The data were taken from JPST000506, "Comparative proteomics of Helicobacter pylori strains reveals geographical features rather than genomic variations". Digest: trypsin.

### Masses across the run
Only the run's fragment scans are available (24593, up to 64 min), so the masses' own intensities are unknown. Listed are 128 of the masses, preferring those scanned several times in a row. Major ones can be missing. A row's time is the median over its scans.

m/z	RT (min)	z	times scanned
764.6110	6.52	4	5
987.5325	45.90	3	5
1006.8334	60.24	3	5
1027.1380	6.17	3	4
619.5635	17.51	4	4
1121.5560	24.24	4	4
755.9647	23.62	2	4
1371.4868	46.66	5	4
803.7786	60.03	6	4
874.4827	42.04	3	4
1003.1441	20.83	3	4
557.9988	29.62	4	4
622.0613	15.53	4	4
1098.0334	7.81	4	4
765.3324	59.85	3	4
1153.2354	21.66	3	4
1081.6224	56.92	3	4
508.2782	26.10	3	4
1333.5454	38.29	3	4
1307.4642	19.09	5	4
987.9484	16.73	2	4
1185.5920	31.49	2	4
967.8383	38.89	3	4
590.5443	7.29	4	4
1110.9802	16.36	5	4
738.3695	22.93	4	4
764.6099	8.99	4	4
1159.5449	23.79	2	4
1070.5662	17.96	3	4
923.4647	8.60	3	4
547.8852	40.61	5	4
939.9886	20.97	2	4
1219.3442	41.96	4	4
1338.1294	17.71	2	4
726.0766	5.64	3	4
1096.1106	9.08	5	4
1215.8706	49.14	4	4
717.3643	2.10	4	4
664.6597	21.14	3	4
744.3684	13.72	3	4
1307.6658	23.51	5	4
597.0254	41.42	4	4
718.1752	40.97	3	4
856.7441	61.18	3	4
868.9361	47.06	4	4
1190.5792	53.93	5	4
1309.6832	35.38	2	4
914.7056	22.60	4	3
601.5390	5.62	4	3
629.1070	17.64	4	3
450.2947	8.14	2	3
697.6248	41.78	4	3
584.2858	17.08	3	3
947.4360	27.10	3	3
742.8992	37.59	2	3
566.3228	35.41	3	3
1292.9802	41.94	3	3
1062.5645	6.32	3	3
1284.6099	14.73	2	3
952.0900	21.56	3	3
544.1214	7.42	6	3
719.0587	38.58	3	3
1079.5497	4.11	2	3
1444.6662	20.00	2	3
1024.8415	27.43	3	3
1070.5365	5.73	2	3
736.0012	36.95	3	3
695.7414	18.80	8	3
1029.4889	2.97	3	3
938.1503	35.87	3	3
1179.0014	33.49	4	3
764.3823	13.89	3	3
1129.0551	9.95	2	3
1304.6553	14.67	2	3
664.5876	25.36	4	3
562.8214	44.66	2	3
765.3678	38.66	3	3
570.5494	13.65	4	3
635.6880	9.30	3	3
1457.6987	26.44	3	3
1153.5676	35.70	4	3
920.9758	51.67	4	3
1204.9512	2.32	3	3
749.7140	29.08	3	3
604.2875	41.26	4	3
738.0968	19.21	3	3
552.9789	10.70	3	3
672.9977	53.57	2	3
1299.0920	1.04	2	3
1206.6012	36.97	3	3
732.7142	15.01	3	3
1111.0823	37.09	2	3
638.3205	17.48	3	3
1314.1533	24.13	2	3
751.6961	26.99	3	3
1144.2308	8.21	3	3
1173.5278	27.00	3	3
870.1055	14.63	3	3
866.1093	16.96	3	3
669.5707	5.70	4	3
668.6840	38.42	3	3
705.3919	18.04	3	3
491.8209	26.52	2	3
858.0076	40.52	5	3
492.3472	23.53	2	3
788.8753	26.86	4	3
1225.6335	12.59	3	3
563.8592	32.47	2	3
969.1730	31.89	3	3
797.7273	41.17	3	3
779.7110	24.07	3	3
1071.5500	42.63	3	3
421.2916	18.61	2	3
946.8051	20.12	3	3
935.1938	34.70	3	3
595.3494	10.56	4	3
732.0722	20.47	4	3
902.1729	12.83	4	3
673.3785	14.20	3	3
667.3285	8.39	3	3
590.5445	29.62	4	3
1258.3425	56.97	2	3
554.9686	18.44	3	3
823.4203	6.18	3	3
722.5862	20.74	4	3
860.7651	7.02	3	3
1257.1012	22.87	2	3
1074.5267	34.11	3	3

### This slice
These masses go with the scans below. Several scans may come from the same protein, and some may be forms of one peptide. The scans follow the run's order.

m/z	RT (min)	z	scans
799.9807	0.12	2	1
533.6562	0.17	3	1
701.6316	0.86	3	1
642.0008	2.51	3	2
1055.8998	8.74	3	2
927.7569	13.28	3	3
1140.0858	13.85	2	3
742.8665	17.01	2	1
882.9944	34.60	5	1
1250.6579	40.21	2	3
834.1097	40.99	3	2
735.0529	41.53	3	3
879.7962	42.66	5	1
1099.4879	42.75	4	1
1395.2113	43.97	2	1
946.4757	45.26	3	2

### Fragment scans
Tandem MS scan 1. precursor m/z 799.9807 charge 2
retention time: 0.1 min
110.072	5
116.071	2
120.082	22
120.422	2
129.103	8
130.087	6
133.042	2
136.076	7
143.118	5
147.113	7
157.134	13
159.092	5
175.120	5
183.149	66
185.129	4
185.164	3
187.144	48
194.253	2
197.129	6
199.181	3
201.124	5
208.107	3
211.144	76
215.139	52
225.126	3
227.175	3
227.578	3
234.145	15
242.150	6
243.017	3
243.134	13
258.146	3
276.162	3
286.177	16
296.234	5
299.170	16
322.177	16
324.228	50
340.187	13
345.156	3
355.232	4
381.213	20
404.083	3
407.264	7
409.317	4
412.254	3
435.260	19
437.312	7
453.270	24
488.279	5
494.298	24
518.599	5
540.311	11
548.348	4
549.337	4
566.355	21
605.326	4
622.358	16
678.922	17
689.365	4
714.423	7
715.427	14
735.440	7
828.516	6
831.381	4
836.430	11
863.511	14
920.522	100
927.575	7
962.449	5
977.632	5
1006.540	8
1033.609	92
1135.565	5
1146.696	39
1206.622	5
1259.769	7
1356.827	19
Rank 1: ELPLILGQLQIFSK
Conf.: 0.99
Close rivals: none in contention
Annotation:
147.113 y_1 +K
234.145 y_2 +S
381.213 y_3 +F
494.298 y_4 +I
622.358 y_5 +Q
735.440 y_6 +L
920.522 y_8 +GQ
1033.609 y_9 +L
1146.696 y_10 +I
1259.769 y_11 +L
1356.827 y_12 +P
678.922 y_12^2+
243.134 b_2 +EL
340.187 b_3 +P
453.270 b_4 +L
566.355 b_5 +I
129.103 y_1-H2O
130.087 y_1-NH3
605.326 y_5-NH3
225.126 b_2-H2O
322.177 b_3-H2O
435.260 b_4-H2O
548.348 b_5-H2O
215.139 a_2
183.149 internal LP-CO
199.181 internal LI-CO
211.144 internal LP
227.175 internal LI
242.150 internal QL
299.170 internal LGQ
324.228 internal LPL
355.232 internal LQI
412.254 internal ILGQ
437.312 internal LPLI
120.082 Imm-F

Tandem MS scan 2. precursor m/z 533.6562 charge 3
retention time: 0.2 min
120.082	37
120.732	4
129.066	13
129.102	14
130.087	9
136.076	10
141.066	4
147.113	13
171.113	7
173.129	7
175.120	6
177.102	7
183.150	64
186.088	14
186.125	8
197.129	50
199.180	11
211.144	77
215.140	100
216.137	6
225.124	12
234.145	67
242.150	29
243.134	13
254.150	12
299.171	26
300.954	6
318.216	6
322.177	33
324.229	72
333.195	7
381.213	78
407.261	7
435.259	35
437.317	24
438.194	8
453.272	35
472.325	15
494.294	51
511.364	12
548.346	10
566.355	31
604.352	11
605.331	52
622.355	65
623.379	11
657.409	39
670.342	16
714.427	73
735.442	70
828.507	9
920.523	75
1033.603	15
The same neutral mass as scan 1, at another charge and at about the same time. Recurring here: scan 1's y_1, y_2, y_3, y_4, y_5, y_6, y_8 and y_9.
Rank 1: ELPLILGQLQIFSK
Conf.: 0.99
Close rivals: none in contention
Annotation:
147.113 y_1 +K
234.145 y_2 +S
381.213 y_3 +F
494.294 y_4 +I
622.355 y_5 +Q
735.442 y_6 +L
920.523 y_8 +GQ
1033.603 y_9 +L
243.134 b_2 +EL
453.272 b_4 +PL
566.355 b_5 +I
129.102 y_1-H2O
130.087 y_1-NH3
216.137 y_2-H2O
604.352 y_5-H2O
605.331 y_5-NH3
225.124 b_2-H2O
322.177 b_3-H2O
435.259 b_4-H2O
548.346 b_5-H2O
215.140 a_2
171.113 internal LG
183.150 internal LP-CO
186.088 internal GQ
211.144 internal LP
242.150 internal QL
299.171 internal LGQ
324.229 internal LPL
120.082 Imm-F

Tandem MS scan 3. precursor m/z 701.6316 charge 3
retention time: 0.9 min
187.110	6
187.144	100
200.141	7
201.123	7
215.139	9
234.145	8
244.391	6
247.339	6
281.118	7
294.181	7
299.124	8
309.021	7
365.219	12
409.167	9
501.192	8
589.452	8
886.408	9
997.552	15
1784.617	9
Rank 1: none found

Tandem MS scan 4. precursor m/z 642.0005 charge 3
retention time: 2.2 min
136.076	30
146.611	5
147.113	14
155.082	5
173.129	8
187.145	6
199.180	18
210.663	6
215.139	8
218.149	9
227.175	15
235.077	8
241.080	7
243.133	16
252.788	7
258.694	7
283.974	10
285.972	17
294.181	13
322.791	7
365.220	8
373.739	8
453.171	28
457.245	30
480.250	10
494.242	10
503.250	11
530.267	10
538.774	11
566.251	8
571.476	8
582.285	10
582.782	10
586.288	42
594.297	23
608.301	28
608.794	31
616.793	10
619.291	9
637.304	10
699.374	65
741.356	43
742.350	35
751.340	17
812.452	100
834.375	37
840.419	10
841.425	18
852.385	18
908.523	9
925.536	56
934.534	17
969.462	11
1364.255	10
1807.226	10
Rank 1: EDHALANTFLLLEYFK
Conf.: 0.99
Close rivals: none in contention
Annotation:
147.113 y_1 +K
294.181 y_2 +F
457.245 y_3 +Y
586.288 y_4 +E
699.374 y_5 +L
812.452 y_6 +L
925.536 y_7 +L
453.171 b_4
566.251 b_5 +L
637.304 b_6 +A
751.340 b_7 +N
852.385 b_8 +T
908.523 y_7-NH3
619.291 b_6-H2O
834.375 b_8-H2O
199.180 internal LL-CO
215.139 internal LE-CO
227.175 internal LL
243.133 internal LE
136.076 Imm-Y

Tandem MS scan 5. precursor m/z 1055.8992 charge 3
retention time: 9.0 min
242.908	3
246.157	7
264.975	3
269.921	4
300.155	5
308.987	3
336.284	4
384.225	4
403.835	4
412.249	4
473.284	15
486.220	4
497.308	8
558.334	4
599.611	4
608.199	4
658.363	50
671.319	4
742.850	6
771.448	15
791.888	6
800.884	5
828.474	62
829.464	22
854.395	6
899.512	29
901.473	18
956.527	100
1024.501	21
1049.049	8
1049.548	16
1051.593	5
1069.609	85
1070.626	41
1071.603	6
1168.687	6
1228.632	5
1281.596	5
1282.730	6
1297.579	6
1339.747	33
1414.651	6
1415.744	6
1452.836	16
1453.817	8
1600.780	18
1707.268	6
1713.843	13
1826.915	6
Rank 1: DALN[Deamidated]ASSLKPSDVDSVILGNVLGAGLGQNIAR
Conf.: 0.95
Close rivals: none in contention
Annotation:
246.157 y_2 +AR
473.284 y_4 +NI
658.363 y_6 +GQ
771.448 y_7 +L
828.474 y_8 +G
899.512 y_9 +A
956.527 y_10 +G
1069.609 y_11 +L
1168.687 y_12 +V
1282.730 y_13 +N
1339.747 y_14 +G
1452.836 y_15 +L
300.155 b_3 +DAL
486.220 b_5 +N[Deamidated]A
901.473 b_9
1414.651 b_14
1600.780 b_16 +SV
800.884 b_16^2+
1713.843 b_17 +I
1826.915 b_18 +L
1049.049 b_21^2+ +GNV
742.850 b_15-NH3^2+
791.888 b_16-H2O^2+
384.225 internal LGNV
1049.548 b_21^2+ iso1

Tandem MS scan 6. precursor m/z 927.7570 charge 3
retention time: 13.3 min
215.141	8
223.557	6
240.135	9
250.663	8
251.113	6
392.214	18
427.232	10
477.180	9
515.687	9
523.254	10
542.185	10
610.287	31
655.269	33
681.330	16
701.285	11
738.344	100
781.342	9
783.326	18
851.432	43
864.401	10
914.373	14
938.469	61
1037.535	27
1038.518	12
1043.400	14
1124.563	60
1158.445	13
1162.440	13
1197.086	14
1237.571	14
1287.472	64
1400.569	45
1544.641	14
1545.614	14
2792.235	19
Rank 1: not identified

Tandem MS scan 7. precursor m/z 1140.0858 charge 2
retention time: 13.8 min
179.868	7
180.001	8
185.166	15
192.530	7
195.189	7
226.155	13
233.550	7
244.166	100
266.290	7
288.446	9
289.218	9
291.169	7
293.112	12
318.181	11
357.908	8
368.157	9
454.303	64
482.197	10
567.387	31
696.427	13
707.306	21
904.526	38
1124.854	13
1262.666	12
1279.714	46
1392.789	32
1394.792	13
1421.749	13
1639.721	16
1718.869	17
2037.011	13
Rank 1: LGFYENYLDFIHAELPLPK
Conf.: 0.90
Close rivals: none in contention
Annotation:
244.166 y_2 +PK
454.303 y_4 +PL
567.387 y_5 +L
696.427 y_6 +E
904.526 y_8 +HA
1279.714 y_11 +DFI
1392.789 y_12 +L
318.181 b_3 +LGF
226.155 y_2-H2O
1262.666 y_11-NH3
707.306 b_6-NH3
293.112 internal YE

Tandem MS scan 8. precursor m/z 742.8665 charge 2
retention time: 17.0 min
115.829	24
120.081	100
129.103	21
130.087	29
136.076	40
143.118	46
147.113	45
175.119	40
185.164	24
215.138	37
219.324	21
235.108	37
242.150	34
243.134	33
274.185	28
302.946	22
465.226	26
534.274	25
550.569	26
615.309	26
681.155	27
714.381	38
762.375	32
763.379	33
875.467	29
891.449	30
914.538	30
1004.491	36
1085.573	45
Rank 1: unknown

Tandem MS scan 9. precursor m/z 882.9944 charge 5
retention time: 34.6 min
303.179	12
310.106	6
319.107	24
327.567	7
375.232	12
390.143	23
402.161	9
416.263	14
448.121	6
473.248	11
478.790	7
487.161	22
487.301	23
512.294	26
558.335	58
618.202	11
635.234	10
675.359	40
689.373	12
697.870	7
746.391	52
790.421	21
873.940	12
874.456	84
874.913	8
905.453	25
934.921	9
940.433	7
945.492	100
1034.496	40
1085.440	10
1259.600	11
Rank 1: M[Oxidation]GNANMIDSMIHDGLWDAFNDYHMGITADNVAQAYHISR
Conf.: 0.90
Close rivals: none in contention
Annotation:
375.232 y_3 +ISR
512.294 y_4 +H
675.359 y_5 +Y
746.391 y_6 +A
874.456 y_7 +Q
945.492 y_8 +A
473.248 y_8^2+
873.940 y_16^2+
1259.600 y_33^3+
319.107 b_3 +M[Oxidation]GN
390.143 b_4 +A
635.234 b_6 +NM
487.161 b_5-NH3
618.202 b_6-NH3
402.161 internal TADN

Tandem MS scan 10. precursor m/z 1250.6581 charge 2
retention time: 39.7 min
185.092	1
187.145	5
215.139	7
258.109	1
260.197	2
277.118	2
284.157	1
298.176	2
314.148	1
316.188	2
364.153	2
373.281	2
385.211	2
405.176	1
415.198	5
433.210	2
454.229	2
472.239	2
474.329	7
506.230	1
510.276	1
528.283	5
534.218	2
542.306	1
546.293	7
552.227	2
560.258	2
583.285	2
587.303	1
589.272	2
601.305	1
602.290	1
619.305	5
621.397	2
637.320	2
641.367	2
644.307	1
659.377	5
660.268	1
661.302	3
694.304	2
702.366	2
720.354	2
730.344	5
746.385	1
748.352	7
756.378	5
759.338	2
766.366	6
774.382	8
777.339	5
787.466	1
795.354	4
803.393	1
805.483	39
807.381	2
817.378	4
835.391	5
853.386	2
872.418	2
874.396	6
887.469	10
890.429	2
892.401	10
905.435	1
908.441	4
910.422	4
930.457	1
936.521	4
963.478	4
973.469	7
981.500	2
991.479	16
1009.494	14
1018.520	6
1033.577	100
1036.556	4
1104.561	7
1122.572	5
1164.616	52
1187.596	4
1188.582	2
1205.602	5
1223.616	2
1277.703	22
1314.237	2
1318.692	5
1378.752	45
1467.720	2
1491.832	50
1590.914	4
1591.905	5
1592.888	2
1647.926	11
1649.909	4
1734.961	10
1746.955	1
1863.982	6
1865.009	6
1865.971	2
Rank 1: TLTSSFESGVITLMPMPSFTLIK
Conf.: 0.99
Close rivals: none in contention
Annotation:
260.197 y_2 +IK
373.281 y_3 +L
474.329 y_4 +T
621.397 y_5 +F
805.483 y_7 +PS
936.521 y_8 +M
1033.577 y_9 +P
1164.616 y_10 +M
1277.703 y_11 +L
1378.752 y_12 +T
1491.832 y_13 +I
1590.914 y_14 +V
1647.926 y_15 +G
1734.961 y_16 +S
1863.982 y_17 +E
215.139 b_2 +TL
316.188 b_3 +T
637.320 b_6 +SSF
766.366 b_7 +E
853.386 b_8 +S
910.422 b_9 +G
1009.494 b_10 +V
1122.572 b_11 +I
1223.616 b_12 +T
787.466 y_7-H2O
298.176 b_3-H2O
385.211 b_4-H2O
472.239 b_5-H2O
619.305 b_6-H2O
748.352 b_7-H2O
835.391 b_8-H2O
892.401 b_9-H2O
991.479 b_10-H2O
1104.561 b_11-H2O
1205.602 b_12-H2O
1318.692 b_13-H2O
187.145 a_2
185.092 internal PS
277.118 internal FE
364.153 internal SFE
433.210 internal PSFT
546.293 internal PSFTL
560.258 internal PMPSF
659.377 internal PSFTLI
661.302 internal PMPSFT
1591.905 y_14 iso1

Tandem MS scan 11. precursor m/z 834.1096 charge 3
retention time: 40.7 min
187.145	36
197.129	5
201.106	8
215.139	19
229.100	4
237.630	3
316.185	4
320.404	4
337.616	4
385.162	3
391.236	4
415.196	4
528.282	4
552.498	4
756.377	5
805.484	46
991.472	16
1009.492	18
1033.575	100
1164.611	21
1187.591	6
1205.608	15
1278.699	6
Same neutral mass as scan 10, in a different charge state. Recurring here: scan 10's b_2, b_3, b_10, y_7, y_9 and y_10.
Rank 1: TLTSSFESGVITLMPMPSFTLIK
Conf.: 0.90
Close rivals: none in contention
Annotation:
187.145 y_3^2+ +LIK
805.484 y_7
1033.575 y_9 +PM
1164.611 y_10 +M
215.139 b_2 +TL
316.185 b_3 +T
1009.492 b_10
197.129 b_2-H2O
991.472 b_10-H2O
1205.608 b_12-H2O
201.106 internal MP-CO
229.100 internal MP

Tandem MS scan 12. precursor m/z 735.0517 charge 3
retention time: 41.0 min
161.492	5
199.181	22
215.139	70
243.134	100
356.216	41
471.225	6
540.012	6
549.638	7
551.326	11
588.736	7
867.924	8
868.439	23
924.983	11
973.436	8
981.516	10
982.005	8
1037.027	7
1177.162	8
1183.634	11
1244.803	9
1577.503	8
Rank 1: IELIGNENHGLYLADQYIK
Conf.: 0.90
Close rivals: none in contention
Annotation:
551.326 y_4
1183.634 y_10
867.924 y_15^2+
243.134 b_2 +IE
356.216 b_3 +L
1037.027 y_18-NH3^2+
215.139 a_2

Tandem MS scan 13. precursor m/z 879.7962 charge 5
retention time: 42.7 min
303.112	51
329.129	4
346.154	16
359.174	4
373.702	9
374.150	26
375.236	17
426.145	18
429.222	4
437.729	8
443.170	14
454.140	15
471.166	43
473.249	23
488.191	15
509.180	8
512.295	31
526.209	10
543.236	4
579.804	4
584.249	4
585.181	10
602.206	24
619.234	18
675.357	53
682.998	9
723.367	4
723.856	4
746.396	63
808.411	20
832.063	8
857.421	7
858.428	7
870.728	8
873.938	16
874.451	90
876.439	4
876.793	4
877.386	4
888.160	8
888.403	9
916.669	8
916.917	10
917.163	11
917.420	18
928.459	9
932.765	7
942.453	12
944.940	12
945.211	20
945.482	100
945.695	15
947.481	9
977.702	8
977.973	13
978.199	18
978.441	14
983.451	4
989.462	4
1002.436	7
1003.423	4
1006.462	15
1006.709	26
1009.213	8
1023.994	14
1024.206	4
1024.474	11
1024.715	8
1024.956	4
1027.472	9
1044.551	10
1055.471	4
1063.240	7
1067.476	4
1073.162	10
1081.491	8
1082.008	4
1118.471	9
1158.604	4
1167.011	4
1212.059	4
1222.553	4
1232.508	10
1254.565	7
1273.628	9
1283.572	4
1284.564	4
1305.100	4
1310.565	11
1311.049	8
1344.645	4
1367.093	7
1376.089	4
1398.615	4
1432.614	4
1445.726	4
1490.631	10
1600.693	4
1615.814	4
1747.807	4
Relative to scan 9, the neutral mass is about 15.99 Da lighter. Recurring here: that scan's y_3, y_4, y_5, y_6, y_7, y_8, y_8^2+ and y_16^2+. Shifted by that mass: that scan's b_3 to 303.112, b_4 to 374.150, b_6 to 619.234.
Rank 1: MGNANMIDSMIHDGLWDAFNDYHMGITADNVAQAYHISR
Conf.: 0.99
Close rivals: none in contention
Annotation:
375.236 y_3 +ISR
512.295 y_4 +H
675.357 y_5 +Y
746.396 y_6 +A
373.702 y_6^2+
874.451 y_7 +Q
437.729 y_7^2+
945.482 y_8 +A
473.249 y_8^2+
1044.551 y_9 +V
1158.604 y_10 +N
579.804 y_10^2+
1273.628 y_11 +D
1344.645 y_12 +A
1445.726 y_13 +T
723.367 y_13^2+
1615.814 y_15 +GI
808.411 y_15^2+
873.938 y_16^2+ +M
942.453 y_17^2+ +H
1023.994 y_18^2+ +Y
682.998 y_18^3+
1081.491 y_19^2+ +D
1212.059 y_21^2+ +FN
832.063 y_22^3+ +A
1305.100 y_23^2+ +D
1027.472 y_27^3+
1073.162 y_28^3+ +H
303.112 b_3 +MGN
374.150 b_4 +A
488.191 b_5 +N
619.234 b_6 +M
1600.693 b_15
857.421 y_7-NH3
429.222 y_7-NH3^2+
928.459 y_8-NH3
471.166 b_5-NH3
602.206 b_6-NH3
346.154 a_4
359.174 internal NMI
858.428 y_7-NH3 iso1

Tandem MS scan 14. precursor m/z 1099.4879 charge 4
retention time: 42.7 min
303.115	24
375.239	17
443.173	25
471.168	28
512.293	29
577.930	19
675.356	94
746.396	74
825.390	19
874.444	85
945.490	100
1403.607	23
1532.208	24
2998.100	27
Same neutral mass as scan 13, in a different charge state and at about the same time. Recurring here: that scan's b_3, y_3, y_4, y_5, y_6, y_7 and y_8.
Rank 1: MGNANMIDSMIHDGLWDAFNDYHMGITADNVAQAYHISR
Conf.: 0.60
Close rivals: none in contention
Annotation:
375.239 y_3 +ISR
512.293 y_4 +H
675.356 y_5 +Y
746.396 y_6 +A
874.444 y_7 +Q
945.490 y_8 +A
303.115 b_3 +MGN
1532.208 y_27-NH3^2+
471.168 b_5-NH3

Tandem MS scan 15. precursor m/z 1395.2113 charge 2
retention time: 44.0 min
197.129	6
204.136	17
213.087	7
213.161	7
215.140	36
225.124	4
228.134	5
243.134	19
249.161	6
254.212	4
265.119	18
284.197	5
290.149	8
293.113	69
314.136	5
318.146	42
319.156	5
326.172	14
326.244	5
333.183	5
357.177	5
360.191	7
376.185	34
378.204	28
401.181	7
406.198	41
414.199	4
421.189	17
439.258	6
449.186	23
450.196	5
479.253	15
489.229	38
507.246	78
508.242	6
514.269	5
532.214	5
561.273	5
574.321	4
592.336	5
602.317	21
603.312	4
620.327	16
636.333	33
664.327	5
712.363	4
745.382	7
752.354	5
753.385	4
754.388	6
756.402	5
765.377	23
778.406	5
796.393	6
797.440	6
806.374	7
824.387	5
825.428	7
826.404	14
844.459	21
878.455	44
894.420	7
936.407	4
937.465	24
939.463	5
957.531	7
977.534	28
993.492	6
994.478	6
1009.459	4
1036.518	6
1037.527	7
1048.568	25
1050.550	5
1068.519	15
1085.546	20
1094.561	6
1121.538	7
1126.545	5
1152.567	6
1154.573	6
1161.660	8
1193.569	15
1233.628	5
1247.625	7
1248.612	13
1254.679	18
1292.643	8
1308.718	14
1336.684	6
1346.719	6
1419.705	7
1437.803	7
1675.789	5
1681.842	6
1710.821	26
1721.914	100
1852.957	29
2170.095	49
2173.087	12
Rank 1: TIYELPGYMPSTQFLAVLEFIGDGK
Conf.: 0.99
Close rivals: none in contention
Annotation:
204.136 y_2 +GK
319.156 y_3 +D
376.185 y_4 +G
636.333 y_6 +FI
765.377 y_7 +E
878.455 y_8 +L
977.534 y_9 +V
1048.568 y_10 +A
1161.660 y_11 +L
1308.718 y_12 +F
1721.914 y_16
1852.957 y_17 +M
2170.095 y_20 +PGY
1085.546 y_20^2+
215.140 b_2 +TI
378.204 b_3 +Y
507.246 b_4 +E
620.327 b_5 +L
937.465 b_8 +PGY
1068.519 b_9 +M
197.129 b_2-H2O
360.191 b_3-H2O
489.229 b_4-H2O
602.317 b_5-H2O
756.402 b_7-H2O
479.253 a_4
592.336 a_5
213.161 internal VL
225.124 internal EL-H2O
243.134 internal EL
265.119 internal YE-CO
284.197 internal LAV
293.113 internal YE
318.146 internal PGY
406.198 internal IYE
414.199 internal PSTQ
449.186 internal PGYM

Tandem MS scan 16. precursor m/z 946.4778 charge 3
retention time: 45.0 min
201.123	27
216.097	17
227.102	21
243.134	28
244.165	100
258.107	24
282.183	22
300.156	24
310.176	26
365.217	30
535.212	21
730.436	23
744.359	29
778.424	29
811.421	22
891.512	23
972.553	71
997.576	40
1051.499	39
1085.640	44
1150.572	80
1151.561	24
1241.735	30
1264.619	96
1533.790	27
Rank 1: unassigned

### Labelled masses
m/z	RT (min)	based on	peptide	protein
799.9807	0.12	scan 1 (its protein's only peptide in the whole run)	ELPLILGQLQIFSK	ABC transporter substrate-binding protein (A0AB37UZZ7) (rests on one peptide)
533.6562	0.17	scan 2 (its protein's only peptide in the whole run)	ELPLILGQLQIFSK	ABC transporter substrate-binding protein (A0AB37UZZ7) (rests on one peptide)
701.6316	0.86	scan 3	unassigned	-
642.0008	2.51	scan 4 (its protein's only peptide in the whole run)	EDHALANTFLLLEYFK	thi80 (rests on one peptide)
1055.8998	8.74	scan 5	DALN[Deamidated]ASSLKPSDVDSVILGNVLGAGLGQNIAR	a variant or close relative of Acetyl CoA acetyltransferase (A0A238GUZ9)
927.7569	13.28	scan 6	unassigned	-
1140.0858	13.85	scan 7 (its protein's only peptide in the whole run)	LGFYENYLDFIHAELPLPK	Response regulator (A0A7Z6V2W9) (rests on one peptide)
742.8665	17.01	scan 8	unassigned	-
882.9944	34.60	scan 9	M[Oxidation]GNANMIDSMIHDGLWDAFNDYHMGITADNVAQAYHISR	Acetyl CoA acetyltransferase (A0A238GUZ9)
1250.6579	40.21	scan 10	TLTSSFESGVITLMPMPSFTLIK	a variant or close relative of frdB
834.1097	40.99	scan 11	TLTSSFESGVITLMPMPSFTLIK	a variant or close relative of frdB
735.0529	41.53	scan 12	IELIGNENHGLYLADQYIK	Ferritin (A0A0J8H1R0)
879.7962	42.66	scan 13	MGNANMIDSMIHDGLWDAFNDYHMGITADNVAQAYHISR	Acetyl CoA acetyltransferase (A0A238GUZ9)
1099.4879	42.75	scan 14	MGNANMIDSMIHDGLWDAFNDYHMGITADNVAQAYHISR (uncertain)	Acetyl CoA acetyltransferase (A0A238GUZ9), if the peptide is right
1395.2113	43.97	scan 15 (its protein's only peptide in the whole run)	TIYELPGYMPSTQFLAVLEFIGDGK	Thioredoxin fold domain-containing protein (A0ABD7CDU5) (rests on one peptide)
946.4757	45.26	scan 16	unassigned	-

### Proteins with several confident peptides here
- Scans 5, 9 and 13: 2 peptides of Acetyl CoA acetyltransferase (BCM300_00725, A0A238GUZ9) or of its close relatives. Scan 14 may belong here too.